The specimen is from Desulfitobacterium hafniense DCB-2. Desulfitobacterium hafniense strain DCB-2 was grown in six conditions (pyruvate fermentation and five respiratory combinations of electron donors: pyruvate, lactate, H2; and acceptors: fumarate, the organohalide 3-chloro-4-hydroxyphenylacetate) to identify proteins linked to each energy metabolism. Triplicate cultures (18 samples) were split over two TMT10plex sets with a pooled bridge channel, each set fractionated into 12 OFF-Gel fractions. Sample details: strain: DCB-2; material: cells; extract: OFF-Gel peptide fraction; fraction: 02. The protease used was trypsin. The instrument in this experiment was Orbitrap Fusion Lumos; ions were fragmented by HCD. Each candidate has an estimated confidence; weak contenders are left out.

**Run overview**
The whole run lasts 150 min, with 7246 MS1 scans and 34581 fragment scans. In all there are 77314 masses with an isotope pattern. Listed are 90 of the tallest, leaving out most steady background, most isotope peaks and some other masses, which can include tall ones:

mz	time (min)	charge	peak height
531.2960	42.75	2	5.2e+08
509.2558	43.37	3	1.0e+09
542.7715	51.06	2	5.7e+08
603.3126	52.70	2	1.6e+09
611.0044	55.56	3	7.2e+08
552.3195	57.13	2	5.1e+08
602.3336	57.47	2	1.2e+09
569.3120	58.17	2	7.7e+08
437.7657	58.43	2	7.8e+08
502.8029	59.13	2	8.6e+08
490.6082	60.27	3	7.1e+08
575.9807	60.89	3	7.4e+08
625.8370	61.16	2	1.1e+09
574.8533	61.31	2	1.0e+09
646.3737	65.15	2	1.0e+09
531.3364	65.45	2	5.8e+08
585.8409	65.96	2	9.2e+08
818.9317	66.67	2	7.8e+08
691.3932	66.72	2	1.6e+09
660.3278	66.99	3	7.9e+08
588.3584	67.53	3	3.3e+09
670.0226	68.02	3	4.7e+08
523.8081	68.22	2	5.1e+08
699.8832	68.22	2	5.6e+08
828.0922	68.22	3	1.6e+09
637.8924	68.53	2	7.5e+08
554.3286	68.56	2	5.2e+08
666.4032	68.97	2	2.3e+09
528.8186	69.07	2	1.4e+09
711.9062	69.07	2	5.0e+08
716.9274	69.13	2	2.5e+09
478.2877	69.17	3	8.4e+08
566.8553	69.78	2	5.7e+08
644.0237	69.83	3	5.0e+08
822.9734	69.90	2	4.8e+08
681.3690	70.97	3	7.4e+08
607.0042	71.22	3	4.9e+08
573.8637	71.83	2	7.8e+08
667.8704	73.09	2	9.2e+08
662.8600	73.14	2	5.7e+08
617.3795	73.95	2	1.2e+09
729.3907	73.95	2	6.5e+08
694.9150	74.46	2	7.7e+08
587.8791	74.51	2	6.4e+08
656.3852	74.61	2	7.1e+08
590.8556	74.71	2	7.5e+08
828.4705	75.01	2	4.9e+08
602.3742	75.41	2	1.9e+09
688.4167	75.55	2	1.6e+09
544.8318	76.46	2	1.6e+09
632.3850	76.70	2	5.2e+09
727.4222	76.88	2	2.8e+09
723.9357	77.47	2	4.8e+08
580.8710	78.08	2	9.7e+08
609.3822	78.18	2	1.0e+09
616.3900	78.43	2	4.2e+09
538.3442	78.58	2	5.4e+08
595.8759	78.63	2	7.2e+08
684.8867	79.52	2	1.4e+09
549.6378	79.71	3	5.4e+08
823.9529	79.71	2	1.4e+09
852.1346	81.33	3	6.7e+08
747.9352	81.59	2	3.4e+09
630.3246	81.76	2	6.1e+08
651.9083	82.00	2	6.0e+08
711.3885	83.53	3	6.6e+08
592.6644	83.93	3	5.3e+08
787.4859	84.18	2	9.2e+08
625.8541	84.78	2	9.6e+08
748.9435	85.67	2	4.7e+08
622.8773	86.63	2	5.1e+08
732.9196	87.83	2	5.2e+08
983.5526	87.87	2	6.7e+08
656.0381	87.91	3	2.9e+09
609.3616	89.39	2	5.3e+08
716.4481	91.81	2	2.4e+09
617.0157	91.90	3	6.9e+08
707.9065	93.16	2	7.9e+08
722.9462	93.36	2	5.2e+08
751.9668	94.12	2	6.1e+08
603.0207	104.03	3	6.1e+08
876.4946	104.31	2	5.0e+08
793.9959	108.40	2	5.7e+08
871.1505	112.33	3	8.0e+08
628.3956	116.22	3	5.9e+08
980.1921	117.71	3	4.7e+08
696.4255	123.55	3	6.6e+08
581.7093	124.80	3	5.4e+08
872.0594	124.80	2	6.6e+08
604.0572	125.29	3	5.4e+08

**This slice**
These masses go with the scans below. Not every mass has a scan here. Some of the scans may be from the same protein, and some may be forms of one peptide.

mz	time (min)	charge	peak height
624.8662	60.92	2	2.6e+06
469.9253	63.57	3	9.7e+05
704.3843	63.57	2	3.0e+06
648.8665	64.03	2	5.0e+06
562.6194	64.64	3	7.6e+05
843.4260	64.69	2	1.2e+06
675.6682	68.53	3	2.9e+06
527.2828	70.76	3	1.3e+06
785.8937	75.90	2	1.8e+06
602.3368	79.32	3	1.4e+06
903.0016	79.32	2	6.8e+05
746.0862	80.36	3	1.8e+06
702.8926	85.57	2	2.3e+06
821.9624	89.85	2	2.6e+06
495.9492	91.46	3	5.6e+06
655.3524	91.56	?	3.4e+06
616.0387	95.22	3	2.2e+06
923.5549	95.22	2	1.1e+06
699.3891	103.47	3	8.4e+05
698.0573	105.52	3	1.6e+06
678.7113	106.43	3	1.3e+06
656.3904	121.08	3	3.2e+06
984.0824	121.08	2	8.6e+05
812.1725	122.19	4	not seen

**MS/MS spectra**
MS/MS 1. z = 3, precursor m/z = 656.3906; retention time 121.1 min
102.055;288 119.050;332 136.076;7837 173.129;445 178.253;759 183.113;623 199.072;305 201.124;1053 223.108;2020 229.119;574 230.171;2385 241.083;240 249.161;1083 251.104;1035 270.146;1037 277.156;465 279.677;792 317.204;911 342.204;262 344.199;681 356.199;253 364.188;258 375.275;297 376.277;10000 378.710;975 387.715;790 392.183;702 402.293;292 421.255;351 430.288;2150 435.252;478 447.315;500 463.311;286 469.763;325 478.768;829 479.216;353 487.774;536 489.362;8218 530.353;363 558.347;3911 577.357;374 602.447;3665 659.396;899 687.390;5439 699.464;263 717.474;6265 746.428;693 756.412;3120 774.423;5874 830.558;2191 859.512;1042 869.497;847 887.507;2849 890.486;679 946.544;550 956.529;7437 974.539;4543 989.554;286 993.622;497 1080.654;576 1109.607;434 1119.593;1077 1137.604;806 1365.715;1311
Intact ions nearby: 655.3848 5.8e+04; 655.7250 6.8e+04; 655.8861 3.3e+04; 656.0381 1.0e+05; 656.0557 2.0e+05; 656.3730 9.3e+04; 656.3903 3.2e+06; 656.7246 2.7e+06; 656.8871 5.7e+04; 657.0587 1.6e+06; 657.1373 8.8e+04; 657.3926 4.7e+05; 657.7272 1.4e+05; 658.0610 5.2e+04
Peaks accounted for: 376.28 = y(1), 489.36 = y(2), 602.45 = y(3), 717.47 = y(4), 830.56 = y(5), 993.62 = y(6), 1080.65 = y(7), 317.20 = b(1), 430.29 = b(2), 558.35 = b(3), 687.39 = b(4), 774.42 = b(5), 887.51 = b(6), 974.54 = b(7), 1137.60 = b(8), 1365.72 = b(10), 699.46 = y(4)-18, 756.41 = b(5)-18, 869.50 = b(6)-18, 956.53 = b(7)-18, 1119.59 = b(8)-18, 402.29 = a(2), 530.35 = a(3), 659.40 = a(4), 746.43 = a(5), 859.51 = a(6), 946.54 = a(7), 1109.61 = a(8), 173.13 = int. SL-28, 183.11 = int. SL-18, 201.12 = int. SL, 223.11 = int. SY-28, 229.12 = int. LD, 249.16 = int. YL-28, 251.10 = int. SY, 277.16 = int. YL, 342.20 = int. LDL, 364.19 = int. LSY, 392.18 = int. YLD, 479.22 = int. SYLD, 102.06 = imm E, 136.08 = imm Y, 230.17 = whole tag
Proposed peptide: (tmt)-SLQESLSYLDLLK(tmt)
Probability: 0.99
Protein: Aspartyl/glutamyl-tRNA(Asn/Gln) amidotransferase subunit C (gatC, B8FXM4)

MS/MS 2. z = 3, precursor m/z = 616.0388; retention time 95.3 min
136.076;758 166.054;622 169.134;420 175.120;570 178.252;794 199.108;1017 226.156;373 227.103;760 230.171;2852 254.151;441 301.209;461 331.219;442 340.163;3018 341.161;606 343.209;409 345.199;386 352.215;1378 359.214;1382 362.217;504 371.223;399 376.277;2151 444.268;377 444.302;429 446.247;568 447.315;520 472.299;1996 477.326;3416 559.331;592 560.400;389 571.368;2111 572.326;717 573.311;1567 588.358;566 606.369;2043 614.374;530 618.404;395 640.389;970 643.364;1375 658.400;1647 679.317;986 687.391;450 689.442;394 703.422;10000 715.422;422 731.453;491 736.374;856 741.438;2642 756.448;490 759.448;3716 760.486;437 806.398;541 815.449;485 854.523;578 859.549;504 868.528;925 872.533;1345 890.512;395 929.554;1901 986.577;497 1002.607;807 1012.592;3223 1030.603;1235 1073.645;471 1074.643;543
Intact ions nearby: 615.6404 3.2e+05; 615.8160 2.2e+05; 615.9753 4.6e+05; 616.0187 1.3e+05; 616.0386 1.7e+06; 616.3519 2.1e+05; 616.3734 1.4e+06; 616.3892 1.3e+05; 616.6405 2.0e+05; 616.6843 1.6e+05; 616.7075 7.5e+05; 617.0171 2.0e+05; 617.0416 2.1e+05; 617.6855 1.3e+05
Peaks accounted for: 376.28 = y(1), 477.33 = y(2), 606.37 = y(3), 703.42 = y(4), 352.22 = y(4)^2+, 359.21 = b(1), 472.30 = b(2), 571.37 = b(3), 658.40 = b(4), 759.45 = b(5), 872.53 = b(6), 929.55 = b(7), 1030.60 = b(8), 588.36 = y(3)-18, 343.21 = y(4)-18^2+, 640.39 = b(4)-18, 741.44 = b(5)-18, 854.52 = b(6)-18, 1012.59 = b(8)-18, 331.22 = a(1), 444.30 = a(2), 731.45 = a(5), 1002.61 = a(8), 199.11 = int. PE-28, 227.10 = int. PE, 230.17 = whole tag
Proposed peptide: (tmt)-EIVSTLGTIPETK(tmt)
Probability: 0.99
Protein: Uncharacterized protein (Dhaf_4247, B8FUI4)

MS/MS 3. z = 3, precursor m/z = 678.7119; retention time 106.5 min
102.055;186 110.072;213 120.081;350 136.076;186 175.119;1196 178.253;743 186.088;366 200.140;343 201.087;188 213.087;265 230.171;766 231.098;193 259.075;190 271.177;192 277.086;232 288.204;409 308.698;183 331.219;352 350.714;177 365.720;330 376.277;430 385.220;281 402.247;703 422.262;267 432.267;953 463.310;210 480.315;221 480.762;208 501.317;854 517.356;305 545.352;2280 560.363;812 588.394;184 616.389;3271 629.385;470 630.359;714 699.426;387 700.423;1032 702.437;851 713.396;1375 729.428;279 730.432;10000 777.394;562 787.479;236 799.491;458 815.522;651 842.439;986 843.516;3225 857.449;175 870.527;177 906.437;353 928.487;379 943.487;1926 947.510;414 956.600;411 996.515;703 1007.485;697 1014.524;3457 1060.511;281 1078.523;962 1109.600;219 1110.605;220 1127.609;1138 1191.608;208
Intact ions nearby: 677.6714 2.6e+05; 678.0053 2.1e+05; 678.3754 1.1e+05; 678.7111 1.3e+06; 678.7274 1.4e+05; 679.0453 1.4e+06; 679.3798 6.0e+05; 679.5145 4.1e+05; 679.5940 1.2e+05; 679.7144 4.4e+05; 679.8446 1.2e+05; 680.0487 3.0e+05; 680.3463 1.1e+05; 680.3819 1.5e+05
Peaks accounted for: 175.12 = y(1), 288.20 = y(2), 402.25 = y(3), 501.32 = y(4), 630.36 = y(5), 777.39 = y(6), 906.44 = y(7), 1007.49 = y(8), 1078.52 = y(9), 1191.61 = y(10), 331.22 = b(1), 432.27 = b(2), 545.35 = b(3), 616.39 = b(4), 730.43 = b(5), 843.52 = b(6), 956.60 = b(7), 271.18 = y(2)-17, 385.22 = y(3)-17, 713.40 = y(6)-64, 842.44 = y(7)-64, 943.49 = y(8)-64, 1014.52 = y(9)-64, 1060.51 = y(9)-18, 1127.61 = y(10)-64, 517.36 = a(3), 588.39 = a(4), 702.44 = a(5), 815.52 = a(6), 186.09 = int. AN, 213.09 = int. TE-18, 231.10 = int. TE, 259.08 = int. EM(ox)-18, 277.09 = int. EM(ox), 102.06 = imm E, 230.17 = whole tag
Proposed peptide: (tmt)-TTLANIIATEM(ox)EVNIR
Probability: 0.99
Protein: Holliday junction branch migration complex subunit RuvB (ruvB, B8FQV5)

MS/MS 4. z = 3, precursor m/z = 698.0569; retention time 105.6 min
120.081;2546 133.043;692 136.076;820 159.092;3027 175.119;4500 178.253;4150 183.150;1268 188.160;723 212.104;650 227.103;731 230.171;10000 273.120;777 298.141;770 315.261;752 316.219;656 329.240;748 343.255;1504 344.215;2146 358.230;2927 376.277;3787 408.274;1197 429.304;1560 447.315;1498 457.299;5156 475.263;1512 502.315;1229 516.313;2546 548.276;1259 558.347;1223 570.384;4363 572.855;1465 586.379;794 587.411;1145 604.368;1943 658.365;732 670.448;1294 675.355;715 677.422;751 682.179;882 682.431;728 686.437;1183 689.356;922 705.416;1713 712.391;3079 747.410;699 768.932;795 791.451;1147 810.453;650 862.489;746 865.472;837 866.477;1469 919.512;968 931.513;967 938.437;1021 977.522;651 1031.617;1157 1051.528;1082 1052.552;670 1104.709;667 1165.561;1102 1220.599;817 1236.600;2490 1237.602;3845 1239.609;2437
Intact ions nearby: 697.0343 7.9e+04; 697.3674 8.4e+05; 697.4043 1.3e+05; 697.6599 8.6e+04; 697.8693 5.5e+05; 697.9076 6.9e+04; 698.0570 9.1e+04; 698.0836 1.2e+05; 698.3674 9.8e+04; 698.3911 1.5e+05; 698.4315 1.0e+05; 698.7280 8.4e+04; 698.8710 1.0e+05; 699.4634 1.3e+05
Peaks accounted for: 376.28 = y(1), 447.32 = y(2), 977.52 = y(6), 457.30 = b(3), 558.35 = b(4), 705.42 = b(5), 931.51 = b(7), 429.30 = a(3), 677.42 = a(5), 298.14 = int. PEA, 120.08 = imm F, 159.09 = imm W, 230.17 = whole tag
Proposed peptide: (tmt)-AVGTFPEALQDTWAK(tmt)
Probability: 0.95
Protein: Transcriptional regulator, AraC family (Dhaf_2210, B8FSN2)

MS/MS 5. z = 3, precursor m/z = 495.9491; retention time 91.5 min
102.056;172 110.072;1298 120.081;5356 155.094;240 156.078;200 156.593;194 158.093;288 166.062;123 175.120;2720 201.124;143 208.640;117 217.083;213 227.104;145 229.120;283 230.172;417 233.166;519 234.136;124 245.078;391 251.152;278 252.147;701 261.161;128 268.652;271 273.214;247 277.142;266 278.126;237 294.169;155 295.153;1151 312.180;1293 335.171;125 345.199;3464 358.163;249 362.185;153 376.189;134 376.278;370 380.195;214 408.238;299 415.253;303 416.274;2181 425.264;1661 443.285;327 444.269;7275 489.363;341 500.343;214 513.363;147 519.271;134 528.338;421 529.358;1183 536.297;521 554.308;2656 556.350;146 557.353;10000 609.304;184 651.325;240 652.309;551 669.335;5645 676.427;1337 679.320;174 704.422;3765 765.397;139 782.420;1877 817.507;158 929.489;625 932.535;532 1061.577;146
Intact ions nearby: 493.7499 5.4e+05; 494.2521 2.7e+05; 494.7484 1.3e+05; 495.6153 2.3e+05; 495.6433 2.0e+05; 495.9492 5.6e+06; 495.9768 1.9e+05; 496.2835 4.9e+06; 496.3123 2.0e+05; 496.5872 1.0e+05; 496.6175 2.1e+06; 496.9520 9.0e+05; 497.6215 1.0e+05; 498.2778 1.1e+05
Peaks accounted for: 175.12 = y(1), 312.18 = y(2), 156.59 = y(2)^2+, 425.26 = y(3), 554.31 = y(4), 669.34 = y(5), 335.17 = y(5)^2+, 782.42 = y(6), 929.49 = y(7), 345.20 = b(1), 444.27 = b(2), 557.35 = b(3), 704.42 = b(4), 817.51 = b(5), 932.54 = b(6), 1061.58 = b(7), 158.09 = y(1)-17, 294.17 = y(2)-18, 295.15 = y(2)-17, 408.24 = y(3)-17, 536.30 = y(4)-18, 268.65 = y(4)-18^2+, 651.33 = y(5)-18, 652.31 = y(5)-17, 765.40 = y(6)-17, 416.27 = a(2), 529.36 = a(3), 676.43 = a(4), 201.12 = int. ID-28, 217.08 = int. DE-28, 229.12 = int. ID, 233.17 = int. LF-28, 245.08 = int. DE, 251.15 = int. IH, 261.16 = int. LF, 358.16 = int. IDE, 362.19 = int. EIH-18, 376.19 = int. FID, 380.20 = int. EIH, 102.06 = imm E, 110.07 = imm H, 120.08 = imm F, 230.17 = whole tag
Proposed peptide: (tmt)-DVLFIDEIHR
Probability: 0.99
Protein: Holliday junction branch migration complex subunit RuvB (ruvB, B8FQV5)

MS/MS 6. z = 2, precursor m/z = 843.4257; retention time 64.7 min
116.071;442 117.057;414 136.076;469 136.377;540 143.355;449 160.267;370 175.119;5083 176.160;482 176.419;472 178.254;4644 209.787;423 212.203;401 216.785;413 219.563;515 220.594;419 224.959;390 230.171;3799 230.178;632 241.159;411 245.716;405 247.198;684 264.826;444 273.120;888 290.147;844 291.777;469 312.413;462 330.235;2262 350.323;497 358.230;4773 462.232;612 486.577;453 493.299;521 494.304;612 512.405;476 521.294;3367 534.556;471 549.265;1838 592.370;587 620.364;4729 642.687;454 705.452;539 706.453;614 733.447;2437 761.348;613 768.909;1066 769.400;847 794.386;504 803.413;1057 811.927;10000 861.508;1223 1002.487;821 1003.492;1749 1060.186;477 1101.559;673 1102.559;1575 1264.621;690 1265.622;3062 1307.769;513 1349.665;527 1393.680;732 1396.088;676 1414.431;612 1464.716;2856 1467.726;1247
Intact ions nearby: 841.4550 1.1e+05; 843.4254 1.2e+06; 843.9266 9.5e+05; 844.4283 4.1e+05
Peaks accounted for: 175.12 = y(1), 290.15 = y(2), 462.23 = y(4), 549.27 = y(5), 358.23 = b(1), 521.29 = b(2), 620.36 = b(3), 733.45 = b(4), 861.51 = b(5), 273.12 = y(2)-17, 761.35 = y(7)-64, 1002.49 = y(9)-64, 1101.56 = y(10)-64, 1264.62 = y(11)-64, 330.24 = a(1), 493.30 = a(2), 592.37 = a(3), 705.45 = a(4), 136.08 = imm Y, 230.17 = whole tag
Proposed peptide: (tmt)-QYVIQM(ox)ESATDR
Probability: 0.99
Protein: Na/Pi-cotransporter II-related protein (Dhaf_0173, B8FZF8)

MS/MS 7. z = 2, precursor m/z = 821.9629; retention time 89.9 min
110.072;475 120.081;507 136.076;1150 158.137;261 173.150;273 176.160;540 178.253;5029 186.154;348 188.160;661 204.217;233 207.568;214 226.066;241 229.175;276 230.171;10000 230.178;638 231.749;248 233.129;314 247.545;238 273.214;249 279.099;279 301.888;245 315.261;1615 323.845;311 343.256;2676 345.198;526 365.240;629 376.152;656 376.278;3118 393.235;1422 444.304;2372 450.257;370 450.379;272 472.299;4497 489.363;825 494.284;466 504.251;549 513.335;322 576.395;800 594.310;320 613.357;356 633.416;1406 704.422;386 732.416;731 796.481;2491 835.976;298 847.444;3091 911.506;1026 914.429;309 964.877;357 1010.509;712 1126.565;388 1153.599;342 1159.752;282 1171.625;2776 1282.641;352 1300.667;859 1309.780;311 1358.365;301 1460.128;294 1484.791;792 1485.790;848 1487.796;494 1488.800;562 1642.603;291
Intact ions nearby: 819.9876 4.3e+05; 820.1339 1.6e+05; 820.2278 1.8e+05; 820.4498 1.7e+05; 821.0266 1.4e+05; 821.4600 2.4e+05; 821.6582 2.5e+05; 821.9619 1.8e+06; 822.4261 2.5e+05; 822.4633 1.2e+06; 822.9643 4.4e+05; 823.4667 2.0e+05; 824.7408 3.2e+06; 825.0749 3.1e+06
Peaks accounted for: 376.28 = y(1), 489.36 = y(2), 576.40 = y(3), 633.42 = y(4), 796.48 = y(5), 911.51 = y(6), 1171.63 = y(8), 1300.67 = y(9), 343.26 = b(1), 472.30 = b(2), 732.42 = b(4), 847.44 = b(5), 1010.51 = b(6), 315.26 = a(1), 444.30 = a(2), 704.42 = a(4), 279.10 = int. YD, 376.15 = int. PYD, 136.08 = imm Y, 230.17 = whole tag
Proposed peptide: (tmt)-LEPYDYGSLK(tmt)
Probability: 0.99
Protein: YdjG (Dhaf_3076, B8G038)

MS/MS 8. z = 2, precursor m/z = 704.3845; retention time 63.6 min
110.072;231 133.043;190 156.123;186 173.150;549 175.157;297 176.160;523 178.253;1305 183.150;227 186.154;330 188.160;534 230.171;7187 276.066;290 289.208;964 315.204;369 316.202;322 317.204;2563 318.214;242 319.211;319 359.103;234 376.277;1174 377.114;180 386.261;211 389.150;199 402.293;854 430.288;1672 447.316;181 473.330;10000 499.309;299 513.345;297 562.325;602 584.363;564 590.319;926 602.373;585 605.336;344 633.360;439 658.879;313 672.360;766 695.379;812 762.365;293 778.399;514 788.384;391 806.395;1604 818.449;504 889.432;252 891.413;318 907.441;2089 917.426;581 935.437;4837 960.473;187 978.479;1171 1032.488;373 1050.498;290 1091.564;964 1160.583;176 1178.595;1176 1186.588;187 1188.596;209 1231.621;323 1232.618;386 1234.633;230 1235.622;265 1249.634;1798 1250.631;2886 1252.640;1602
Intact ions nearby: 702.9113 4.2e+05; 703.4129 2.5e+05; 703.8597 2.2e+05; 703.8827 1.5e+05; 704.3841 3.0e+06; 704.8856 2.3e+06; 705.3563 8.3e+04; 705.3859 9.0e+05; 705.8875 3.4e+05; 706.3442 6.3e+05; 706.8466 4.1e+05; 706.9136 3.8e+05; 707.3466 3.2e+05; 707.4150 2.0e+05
Peaks accounted for: 376.28 = y(1), 473.33 = y(2), 602.37 = y(3), 818.45 = y(5), 978.48 = y(6), 1091.56 = y(7), 317.20 = b(1), 430.29 = b(2), 590.32 = b(3), 806.40 = b(5), 935.44 = b(6), 1032.49 = b(7), 584.36 = y(3)-18, 960.47 = y(6)-18, 788.38 = b(5)-18, 917.43 = b(6)-18, 289.21 = a(1), 402.29 = a(2), 562.33 = a(3), 778.40 = a(5), 907.44 = a(6), 695.38 = prec-18^2+, 276.07 = int. C(cam)D, 359.10 = int. C(cam)DT-18, 377.11 = int. C(cam)DT, 389.15 = int. LC(cam)D, 133.04 = imm C(cam), 230.17 = whole tag
Proposed peptide: (tmt)-SLC(cam)DTEPK(tmt)
Probability: 0.99
Protein: Transcriptional regulator, AraC family (Dhaf_2210, B8FSN2)

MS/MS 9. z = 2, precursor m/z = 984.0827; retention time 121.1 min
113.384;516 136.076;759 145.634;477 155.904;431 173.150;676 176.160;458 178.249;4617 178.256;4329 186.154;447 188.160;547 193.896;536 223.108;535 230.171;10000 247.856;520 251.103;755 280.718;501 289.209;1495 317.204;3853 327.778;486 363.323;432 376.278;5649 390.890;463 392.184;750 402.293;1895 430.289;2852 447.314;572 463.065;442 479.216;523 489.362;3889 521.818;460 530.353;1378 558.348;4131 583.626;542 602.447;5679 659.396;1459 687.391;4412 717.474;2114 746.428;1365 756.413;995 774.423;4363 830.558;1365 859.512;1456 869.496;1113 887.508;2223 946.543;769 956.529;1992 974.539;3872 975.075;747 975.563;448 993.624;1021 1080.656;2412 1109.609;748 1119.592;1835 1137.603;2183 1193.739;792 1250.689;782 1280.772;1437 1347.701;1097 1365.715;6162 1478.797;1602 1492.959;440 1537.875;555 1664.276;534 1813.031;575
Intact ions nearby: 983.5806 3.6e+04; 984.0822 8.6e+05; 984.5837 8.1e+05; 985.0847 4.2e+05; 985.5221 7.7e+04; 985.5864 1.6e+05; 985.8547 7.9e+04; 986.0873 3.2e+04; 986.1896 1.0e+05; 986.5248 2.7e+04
The same neutral mass as scan 1, at another charge and at about the same time. Recurring here: that scan's b(10), y(1), y(2), y(3), y(4), y(5), y(6) and y(7).
Peaks accounted for: 376.28 = y(1), 489.36 = y(2), 602.45 = y(3), 717.47 = y(4), 830.56 = y(5), 993.62 = y(6), 1080.66 = y(7), 1193.74 = y(8), 1280.77 = y(9), 1537.88 = y(11), 317.20 = b(1), 430.29 = b(2), 558.35 = b(3), 687.39 = b(4), 774.42 = b(5), 887.51 = b(6), 974.54 = b(7), 1137.60 = b(8), 1250.69 = b(9), 1365.72 = b(10), 1478.80 = b(11), 756.41 = b(5)-18, 869.50 = b(6)-18, 956.53 = b(7)-18, 1119.59 = b(8)-18, 1347.70 = b(10)-18, 289.21 = a(1), 402.29 = a(2), 530.35 = a(3), 659.40 = a(4), 746.43 = a(5), 859.51 = a(6), 946.54 = a(7), 1109.61 = a(8), 975.08 = prec-18^2+, 975.56 = prec-17^2+, 223.11 = int. SY-28, 251.10 = int. SY, 392.18 = int. YLD, 479.22 = int. SYLD, 136.08 = imm Y, 230.17 = whole tag
Proposed peptide: (tmt)-SLQESLSYLDLLK(tmt)
Probability: 0.99
Protein: Aspartyl/glutamyl-tRNA(Asn/Gln) amidotransferase subunit C (gatC, B8FXM4)

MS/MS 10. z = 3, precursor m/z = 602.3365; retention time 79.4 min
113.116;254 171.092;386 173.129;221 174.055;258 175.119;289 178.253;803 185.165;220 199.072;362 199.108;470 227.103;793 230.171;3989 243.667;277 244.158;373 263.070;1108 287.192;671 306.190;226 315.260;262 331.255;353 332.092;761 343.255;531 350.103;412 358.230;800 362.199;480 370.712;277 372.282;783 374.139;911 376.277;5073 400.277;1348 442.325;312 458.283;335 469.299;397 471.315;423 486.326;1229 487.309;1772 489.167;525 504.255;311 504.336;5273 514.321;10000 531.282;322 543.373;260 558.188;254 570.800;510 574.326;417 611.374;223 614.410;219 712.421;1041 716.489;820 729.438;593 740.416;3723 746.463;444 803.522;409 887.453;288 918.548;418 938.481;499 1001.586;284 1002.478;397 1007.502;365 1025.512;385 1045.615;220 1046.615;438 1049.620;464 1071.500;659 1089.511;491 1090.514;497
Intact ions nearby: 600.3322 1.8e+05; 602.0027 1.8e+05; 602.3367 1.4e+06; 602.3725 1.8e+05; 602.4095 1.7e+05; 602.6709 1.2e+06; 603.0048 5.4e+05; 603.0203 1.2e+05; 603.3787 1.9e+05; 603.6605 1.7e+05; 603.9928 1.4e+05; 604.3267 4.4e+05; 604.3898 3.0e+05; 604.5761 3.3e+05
Peaks accounted for: 376.28 = y(1), 504.34 = y(2), 716.49 = y(4), 803.52 = y(5), 918.55 = y(6), 287.19 = b(1), 400.28 = b(2), 514.32 = b(3), 611.37 = b(4), 740.42 = b(5), 887.45 = b(6), 1002.48 = b(7), 1089.51 = b(8), 487.31 = y(2)-17, 244.16 = y(2)-17^2+, 1001.59 = y(7)-64, 938.48 = b(7)-64, 1025.51 = b(8)-64, 1071.50 = b(8)-18, 372.28 = a(2), 486.33 = a(3), 712.42 = a(5), 199.11 = int. PE-28, 227.10 = int. PE, 263.07 = int. M(ox)D, 332.09 = int. M(ox)DS-18, 350.10 = int. M(ox)DS, 374.14 = int. PEM(ox), 489.17 = int. PEM(ox)D, 230.17 = whole tag, 1090.51 = b(8) isotope
Proposed peptide: (tmt)-GINPEM(ox)DSLVQK(tmt)
Probability: 0.99
Protein: Transcriptional regulator, AraC family (Dhaf_2210, B8FSN2)

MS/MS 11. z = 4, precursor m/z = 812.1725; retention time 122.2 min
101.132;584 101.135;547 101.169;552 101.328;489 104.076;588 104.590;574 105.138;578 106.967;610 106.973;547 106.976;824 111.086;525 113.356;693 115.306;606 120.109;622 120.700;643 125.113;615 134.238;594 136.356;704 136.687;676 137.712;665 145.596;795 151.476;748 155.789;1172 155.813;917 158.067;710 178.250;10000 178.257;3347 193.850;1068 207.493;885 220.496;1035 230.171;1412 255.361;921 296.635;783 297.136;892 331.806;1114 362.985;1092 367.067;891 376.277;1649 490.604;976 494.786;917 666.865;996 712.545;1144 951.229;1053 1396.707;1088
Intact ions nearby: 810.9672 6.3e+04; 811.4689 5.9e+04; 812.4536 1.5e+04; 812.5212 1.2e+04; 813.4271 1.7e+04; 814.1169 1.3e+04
Peaks accounted for: nothing assigned
Proposed peptide: not identified

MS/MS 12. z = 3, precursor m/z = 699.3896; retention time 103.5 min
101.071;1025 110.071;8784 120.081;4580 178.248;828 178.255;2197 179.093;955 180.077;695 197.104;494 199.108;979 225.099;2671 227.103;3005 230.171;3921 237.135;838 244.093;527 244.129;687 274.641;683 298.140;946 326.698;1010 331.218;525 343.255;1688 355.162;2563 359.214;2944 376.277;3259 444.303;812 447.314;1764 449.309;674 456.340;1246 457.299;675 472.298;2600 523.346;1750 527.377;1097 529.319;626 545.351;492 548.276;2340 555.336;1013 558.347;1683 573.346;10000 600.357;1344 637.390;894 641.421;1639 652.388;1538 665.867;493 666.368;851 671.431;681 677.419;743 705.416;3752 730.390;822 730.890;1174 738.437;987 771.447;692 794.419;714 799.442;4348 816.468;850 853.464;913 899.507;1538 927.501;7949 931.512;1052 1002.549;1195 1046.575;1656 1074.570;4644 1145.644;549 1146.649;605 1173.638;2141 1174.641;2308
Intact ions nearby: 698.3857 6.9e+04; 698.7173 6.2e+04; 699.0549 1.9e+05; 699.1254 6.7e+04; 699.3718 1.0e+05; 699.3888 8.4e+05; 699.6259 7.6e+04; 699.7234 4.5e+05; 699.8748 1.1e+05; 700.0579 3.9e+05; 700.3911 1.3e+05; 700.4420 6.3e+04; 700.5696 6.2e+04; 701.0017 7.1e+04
Compared with scan 4, this peptide measures about 4.00 Da heavier. The peaks in common include scan 4's b(3), b(4), b(5), b(7), y(1) and y(2).
Peaks accounted for: 376.28 = y(1), 447.31 = y(2), 637.39 = y(3), 738.44 = y(4), 853.46 = y(5), 457.30 = b(3), 558.35 = b(4), 705.42 = b(5), 931.51 = b(7), 1002.55 = b(8), 677.42 = a(5), 101.07 = imm Q, 120.08 = imm F, 230.17 = whole tag
Proposed peptide: (tmt)-AVGTFPEALQDTW(kyn)AK(tmt)
Probability: 0.90
Protein: Transcriptional regulator, AraC family (Dhaf_2210, B8FSN2)

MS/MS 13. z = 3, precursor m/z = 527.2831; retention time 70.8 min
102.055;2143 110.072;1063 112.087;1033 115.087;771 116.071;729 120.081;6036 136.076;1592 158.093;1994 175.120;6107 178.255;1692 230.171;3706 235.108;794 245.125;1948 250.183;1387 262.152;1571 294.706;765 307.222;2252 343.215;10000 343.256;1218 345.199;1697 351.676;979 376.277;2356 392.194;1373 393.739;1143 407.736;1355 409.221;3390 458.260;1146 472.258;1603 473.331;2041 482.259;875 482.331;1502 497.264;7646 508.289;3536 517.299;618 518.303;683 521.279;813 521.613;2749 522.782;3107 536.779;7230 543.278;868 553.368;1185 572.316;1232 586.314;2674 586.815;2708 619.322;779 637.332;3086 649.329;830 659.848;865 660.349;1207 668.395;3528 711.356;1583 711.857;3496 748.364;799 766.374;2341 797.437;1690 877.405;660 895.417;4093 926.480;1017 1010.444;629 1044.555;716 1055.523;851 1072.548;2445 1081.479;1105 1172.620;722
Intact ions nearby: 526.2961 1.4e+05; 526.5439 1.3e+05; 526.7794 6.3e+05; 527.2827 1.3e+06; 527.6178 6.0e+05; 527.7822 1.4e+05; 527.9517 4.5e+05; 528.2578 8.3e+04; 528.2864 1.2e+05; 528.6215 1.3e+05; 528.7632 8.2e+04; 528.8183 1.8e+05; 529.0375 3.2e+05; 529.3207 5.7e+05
Peaks accounted for: 175.12 = y(1), 262.15 = y(2), 409.22 = y(3), 508.29 = y(4), 637.33 = y(5), 766.37 = y(6), 895.42 = y(7), 1010.44 = y(8), 1081.48 = y(9), 343.26 = b(1), 250.18 = b(2)^2+, 343.22 = b(4)^2+, 407.74 = b(5)^2+, 472.26 = b(6)^2+, 1072.55 = b(7), 536.78 = b(7)^2+, 586.31 = b(8)^2+, 659.85 = b(9)^2+, 158.09 = y(1)-17, 245.13 = y(2)-17, 392.19 = y(3)-17, 619.32 = y(5)-18, 748.36 = y(6)-18, 877.41 = y(7)-18, 482.33 = b(2)-17, 553.37 = b(3)-17, 668.40 = b(4)-17, 797.44 = b(5)-17, 926.48 = b(6)-17, 1055.52 = b(7)-17, 1044.56 = a(7), 521.28 = prec-18^3+, 235.11 = int. FS, 102.06 = imm E, 112.09 = imm R-17, 120.08 = imm F, 230.17 = whole tag, 586.82 = b(8)^2+ isotope, 660.35 = b(9)^2+ isotope
Proposed peptide: (tmt)-IRADEEEVFSR
Probability: 0.99
Protein: Capsule synthesis protein CapA domain-containing protein (Dhaf_0820, B8FWZ7)

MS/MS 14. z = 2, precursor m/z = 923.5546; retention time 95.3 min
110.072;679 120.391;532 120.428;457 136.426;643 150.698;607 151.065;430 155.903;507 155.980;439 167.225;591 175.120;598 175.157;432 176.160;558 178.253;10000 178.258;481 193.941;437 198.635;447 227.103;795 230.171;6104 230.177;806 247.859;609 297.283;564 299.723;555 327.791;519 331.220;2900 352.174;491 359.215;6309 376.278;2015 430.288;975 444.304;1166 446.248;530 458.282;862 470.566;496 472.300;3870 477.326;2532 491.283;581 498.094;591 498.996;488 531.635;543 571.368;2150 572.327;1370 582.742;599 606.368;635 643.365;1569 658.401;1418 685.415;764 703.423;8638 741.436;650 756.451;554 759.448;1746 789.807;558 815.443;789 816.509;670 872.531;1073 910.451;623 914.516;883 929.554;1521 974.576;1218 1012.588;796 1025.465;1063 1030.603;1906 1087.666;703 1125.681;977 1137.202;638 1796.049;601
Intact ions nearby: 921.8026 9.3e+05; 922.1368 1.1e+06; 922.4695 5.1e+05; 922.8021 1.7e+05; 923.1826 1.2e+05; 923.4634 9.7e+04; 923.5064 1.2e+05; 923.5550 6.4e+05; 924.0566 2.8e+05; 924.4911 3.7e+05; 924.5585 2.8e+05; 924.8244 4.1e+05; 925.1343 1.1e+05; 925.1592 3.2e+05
Same neutral mass as scan 2, in a different charge state and at about the same time. Shared peaks include scan 2's b(5), b(6), b(7), b(8), y(1), y(2), y(3) and y(4).
Peaks accounted for: 376.28 = y(1), 477.33 = y(2), 606.37 = y(3), 703.42 = y(4), 816.51 = y(5), 974.58 = y(7), 1087.67 = y(8), 359.22 = b(1), 472.30 = b(2), 571.37 = b(3), 658.40 = b(4), 759.45 = b(5), 872.53 = b(6), 929.55 = b(7), 1030.60 = b(8), 685.42 = y(4)-18, 741.44 = b(5)-18, 1012.59 = b(8)-18, 1125.68 = b(9)-18, 331.22 = a(1), 444.30 = a(2), 227.10 = int. PE, 230.17 = whole tag
Proposed peptide: (tmt)-EIVSTLGTIPETK(tmt)
Probability: 0.99
Protein: Uncharacterized protein (Dhaf_4247, B8FUI4)

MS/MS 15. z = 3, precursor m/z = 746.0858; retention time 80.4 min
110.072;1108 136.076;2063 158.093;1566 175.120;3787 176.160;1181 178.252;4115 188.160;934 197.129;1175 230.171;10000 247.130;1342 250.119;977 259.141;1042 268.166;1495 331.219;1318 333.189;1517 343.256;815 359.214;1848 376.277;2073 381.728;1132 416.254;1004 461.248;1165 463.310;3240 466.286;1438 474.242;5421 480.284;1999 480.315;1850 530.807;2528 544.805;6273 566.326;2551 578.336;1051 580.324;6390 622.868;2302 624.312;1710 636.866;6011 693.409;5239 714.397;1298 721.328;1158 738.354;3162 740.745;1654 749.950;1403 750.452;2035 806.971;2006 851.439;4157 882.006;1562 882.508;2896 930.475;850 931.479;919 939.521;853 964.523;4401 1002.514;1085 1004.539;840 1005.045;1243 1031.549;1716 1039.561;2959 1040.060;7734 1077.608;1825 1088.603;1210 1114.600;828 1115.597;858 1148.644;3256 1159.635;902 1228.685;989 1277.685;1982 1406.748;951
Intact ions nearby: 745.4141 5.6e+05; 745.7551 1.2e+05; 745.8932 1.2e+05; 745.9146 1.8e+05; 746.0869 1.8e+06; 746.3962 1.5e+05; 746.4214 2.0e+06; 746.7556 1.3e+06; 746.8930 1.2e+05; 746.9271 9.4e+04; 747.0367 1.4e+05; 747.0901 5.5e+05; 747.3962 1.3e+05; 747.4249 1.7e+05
Peaks accounted for: 175.12 = y(1), 333.19 = y(3), 461.25 = y(4), 624.31 = y(5), 738.35 = y(6), 851.44 = y(7), 964.52 = y(8), 1077.61 = y(9), 1148.64 = y(10), 1277.69 = y(11), 882.01 = y(13)^2+, 939.52 = y(14)^2+, 359.21 = b(1), 474.24 = b(2), 416.25 = b(3)^2+, 480.28 = b(4)^2+, 1088.60 = b(5), 544.81 = b(5)^2+, 1159.64 = b(6), 580.32 = b(6)^2+, 636.87 = b(7)^2+, 693.41 = b(8)^2+, 749.95 = b(9)^2+, 806.97 = b(10)^2+, 158.09 = y(1)-17, 259.14 = y(2)-17, 721.33 = y(6)-17, 331.22 = a(1), 136.08 = imm Y, 230.17 = whole tag, 750.45 = b(9)^2+ isotope, 882.51 = y(13)^2+ isotope
Proposed peptide: (tmt)-EDK(tmt)QEALLLNYQGTR
Probability: 0.99
Protein: Tyrosine recombinase XerC (xerC, B8FRH1)

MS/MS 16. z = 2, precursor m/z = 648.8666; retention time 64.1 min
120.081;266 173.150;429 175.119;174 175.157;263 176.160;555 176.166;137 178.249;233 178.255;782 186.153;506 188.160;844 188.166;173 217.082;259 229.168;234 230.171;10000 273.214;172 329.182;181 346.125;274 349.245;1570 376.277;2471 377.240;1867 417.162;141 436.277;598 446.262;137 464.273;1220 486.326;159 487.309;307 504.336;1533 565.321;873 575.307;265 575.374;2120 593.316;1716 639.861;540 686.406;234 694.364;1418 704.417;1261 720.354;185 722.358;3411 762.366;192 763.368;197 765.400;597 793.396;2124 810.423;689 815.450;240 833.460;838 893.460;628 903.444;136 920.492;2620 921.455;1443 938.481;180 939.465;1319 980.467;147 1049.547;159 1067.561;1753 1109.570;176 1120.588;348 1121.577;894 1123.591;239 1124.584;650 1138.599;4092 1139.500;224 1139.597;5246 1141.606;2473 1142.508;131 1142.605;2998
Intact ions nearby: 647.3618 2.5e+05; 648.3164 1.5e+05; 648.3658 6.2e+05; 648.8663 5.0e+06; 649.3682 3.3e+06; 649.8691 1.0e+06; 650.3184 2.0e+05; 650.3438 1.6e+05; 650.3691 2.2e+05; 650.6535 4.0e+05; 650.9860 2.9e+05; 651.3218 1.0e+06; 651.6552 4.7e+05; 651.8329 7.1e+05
Peaks accounted for: 376.28 = y(1), 504.34 = y(2), 575.37 = y(3), 704.42 = y(4), 833.46 = y(5), 920.49 = y(6), 377.24 = b(1), 464.27 = b(2), 593.32 = b(3), 722.36 = b(4), 793.40 = b(5), 921.46 = b(6), 486.33 = y(2)-18, 487.31 = y(2)-17, 686.41 = y(4)-18, 815.45 = y(5)-18, 446.26 = b(2)-18, 575.31 = b(3)-18, 903.44 = b(6)-18, 349.25 = a(1), 436.28 = a(2), 565.32 = a(3), 694.36 = a(4), 765.40 = a(5), 893.46 = a(6), 639.86 = prec-18^2+, 217.08 = int. SE, 346.13 = int. SEE, 417.16 = int. SEEA, 120.08 = imm F, 230.17 = whole tag
Proposed peptide: (tmt)-FSEEAQK(tmt)
Probability: 0.99
Protein: Na/Pi-cotransporter II-related protein (Dhaf_0173, B8FZF8)

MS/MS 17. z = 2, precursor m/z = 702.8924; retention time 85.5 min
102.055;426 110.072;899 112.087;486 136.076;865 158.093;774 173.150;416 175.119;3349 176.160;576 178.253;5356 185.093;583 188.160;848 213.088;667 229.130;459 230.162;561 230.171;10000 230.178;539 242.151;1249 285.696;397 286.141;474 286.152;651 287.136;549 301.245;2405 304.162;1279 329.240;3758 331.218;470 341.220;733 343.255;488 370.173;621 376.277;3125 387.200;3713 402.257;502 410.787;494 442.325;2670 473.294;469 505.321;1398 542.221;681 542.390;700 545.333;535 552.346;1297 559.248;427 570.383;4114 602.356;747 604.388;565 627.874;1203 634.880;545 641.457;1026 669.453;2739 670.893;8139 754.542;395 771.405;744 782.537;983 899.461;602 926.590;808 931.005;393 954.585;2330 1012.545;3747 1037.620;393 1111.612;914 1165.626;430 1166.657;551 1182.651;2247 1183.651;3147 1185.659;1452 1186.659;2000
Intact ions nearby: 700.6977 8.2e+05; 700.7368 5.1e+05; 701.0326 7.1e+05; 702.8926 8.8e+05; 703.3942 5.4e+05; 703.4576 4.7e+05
Peaks accounted for: 175.12 = y(1), 304.16 = y(2), 329.24 = b(1), 442.33 = b(2), 570.38 = b(3), 669.45 = b(4), 782.54 = b(5), 954.59 = b(7), 158.09 = y(1)-17, 286.15 = y(2)-18, 287.14 = y(2)-17, 387.20 = y(3)-64, 559.25 = y(5)-64, 771.41 = y(7)-64, 899.46 = y(8)-64, 1012.55 = y(9)-64, 1037.62 = b(8)-64, 301.25 = a(1), 542.39 = a(3), 641.46 = a(4), 754.54 = a(5), 926.59 = a(7), 670.89 = prec-64^2+, 286.14 = int. IGD, 341.22 = int. LQV, 102.06 = imm E, 112.09 = imm R-17, 230.17 = whole tag
Proposed peptide: (tmt)-VLQVIGDM(ox)ER
Probability: 0.99
Protein: Na/Pi-cotransporter II-related protein (Dhaf_0173, B8FZF8)

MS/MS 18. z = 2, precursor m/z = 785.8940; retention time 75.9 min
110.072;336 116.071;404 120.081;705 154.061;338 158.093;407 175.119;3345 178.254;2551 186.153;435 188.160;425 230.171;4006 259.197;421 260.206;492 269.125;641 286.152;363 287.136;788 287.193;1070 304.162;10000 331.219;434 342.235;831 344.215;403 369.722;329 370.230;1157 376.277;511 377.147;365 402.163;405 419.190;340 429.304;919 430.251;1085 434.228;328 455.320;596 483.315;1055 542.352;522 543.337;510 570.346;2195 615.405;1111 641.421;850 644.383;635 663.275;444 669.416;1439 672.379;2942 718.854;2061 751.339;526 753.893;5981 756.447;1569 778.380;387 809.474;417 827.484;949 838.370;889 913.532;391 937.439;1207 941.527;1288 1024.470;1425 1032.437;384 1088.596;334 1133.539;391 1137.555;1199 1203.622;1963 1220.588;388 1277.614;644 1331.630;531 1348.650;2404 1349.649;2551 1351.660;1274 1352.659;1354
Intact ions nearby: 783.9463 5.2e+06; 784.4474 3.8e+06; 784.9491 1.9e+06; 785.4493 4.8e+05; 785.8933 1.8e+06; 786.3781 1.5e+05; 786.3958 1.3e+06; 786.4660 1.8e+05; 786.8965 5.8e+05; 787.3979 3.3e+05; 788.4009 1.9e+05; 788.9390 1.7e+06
Peaks accounted for: 175.12 = y(1), 304.16 = y(2), 419.19 = y(3), 751.34 = y(6), 838.37 = y(7), 937.44 = y(8), 1024.47 = y(9), 1137.56 = y(10), 287.19 = b(1), 434.23 = b(2), 158.09 = y(1)-17, 286.15 = y(2)-18, 287.14 = y(2)-17, 402.16 = y(3)-17, 663.28 = y(5)-17, 1220.59 = y(11)-64, 370.23 = b(2)-64, 483.32 = b(3)-64, 570.35 = b(4)-64, 669.42 = b(5)-64, 756.45 = b(6)-64, 827.48 = b(7)-64, 941.53 = b(8)-64, 1088.60 = b(9)-64, 1203.62 = b(10)-64, 259.20 = a(1), 753.89 = prec-64^2+, 377.15 = int. NFD, 120.08 = imm F, 230.17 = whole tag
Proposed peptide: (tmt)-GM(ox)LSVSANFDER
Probability: 0.99
Protein: Transcriptional regulator, AraC family (Dhaf_2210, B8FSN2)

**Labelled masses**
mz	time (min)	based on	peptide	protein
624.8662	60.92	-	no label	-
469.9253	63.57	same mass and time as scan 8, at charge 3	(tmt)-SLC(cam)DTEPK(tmt)	Transcriptional regulator, AraC family (B8FSN2)
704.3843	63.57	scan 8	(tmt)-SLC(cam)DTEPK(tmt)	Transcriptional regulator, AraC family (B8FSN2)
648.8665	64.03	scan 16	(tmt)-FSEEAQK(tmt)	Na/Pi-cotransporter II-related protein (B8FZF8)
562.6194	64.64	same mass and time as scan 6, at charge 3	(tmt)-QYVIQM(ox)ESATDR	Na/Pi-cotransporter II-related protein (B8FZF8)
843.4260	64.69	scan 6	(tmt)-QYVIQM(ox)ESATDR	Na/Pi-cotransporter II-related protein (B8FZF8)
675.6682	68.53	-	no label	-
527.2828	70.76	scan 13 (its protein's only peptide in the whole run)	(tmt)-IRADEEEVFSR	Capsule synthesis protein CapA domain-containing protein (B8FWZ7) (rests on one peptide)
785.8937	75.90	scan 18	(tmt)-GM(ox)LSVSANFDER	Transcriptional regulator, AraC family (B8FSN2)
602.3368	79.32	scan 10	(tmt)-GINPEM(ox)DSLVQK(tmt)	Transcriptional regulator, AraC family (B8FSN2)
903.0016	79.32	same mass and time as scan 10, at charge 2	(tmt)-GINPEM(ox)DSLVQK(tmt)	Transcriptional regulator, AraC family (B8FSN2)
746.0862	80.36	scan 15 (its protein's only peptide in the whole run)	(tmt)-EDK(tmt)QEALLLNYQGTR	xerC (rests on one peptide)
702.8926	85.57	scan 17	(tmt)-VLQVIGDM(ox)ER	Na/Pi-cotransporter II-related protein (B8FZF8)
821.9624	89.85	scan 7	(tmt)-LEPYDYGSLK(tmt)	YdjG (B8G038)
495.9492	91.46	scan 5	(tmt)-DVLFIDEIHR	ruvB
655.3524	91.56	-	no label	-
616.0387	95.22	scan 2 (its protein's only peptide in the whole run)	(tmt)-EIVSTLGTIPETK(tmt)	Uncharacterized protein (B8FUI4) (rests on one peptide)
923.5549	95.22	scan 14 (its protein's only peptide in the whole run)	(tmt)-EIVSTLGTIPETK(tmt)	Uncharacterized protein (B8FUI4) (rests on one peptide)
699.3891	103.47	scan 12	(tmt)-AVGTFPEALQDTW(kyn)AK(tmt)	Transcriptional regulator, AraC family (B8FSN2)
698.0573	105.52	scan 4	(tmt)-AVGTFPEALQDTWAK(tmt)	Transcriptional regulator, AraC family (B8FSN2)
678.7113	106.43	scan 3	(tmt)-TTLANIIATEM(ox)EVNIR	ruvB
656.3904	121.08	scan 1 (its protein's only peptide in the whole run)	(tmt)-SLQESLSYLDLLK(tmt)	gatC (rests on one peptide)
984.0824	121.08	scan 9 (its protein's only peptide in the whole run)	(tmt)-SLQESLSYLDLLK(tmt)	gatC (rests on one peptide)
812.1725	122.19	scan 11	no label	-

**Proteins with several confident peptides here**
- Scans 3 and 5: 2 peptides of Holliday junction branch migration complex subunit RuvB (ruvB, B8FQV5). These scans cover residues 66-81 and 105-114 of its 348 residues.
- Scans 4, 8, 10, 12 and 18: 4 peptides of Transcriptional regulator, AraC family (Dhaf_2210, B8FSN2). These scans cover residues 153-164, 175-194 and 232-246 of its 291 residues.
- Scans 6, 16 and 17: 3 peptides of Na/Pi-cotransporter II-related protein (Dhaf_0173, B8FZF8). These scans cover residues 386-397, 426-435 and 457-463 of its 559 residues.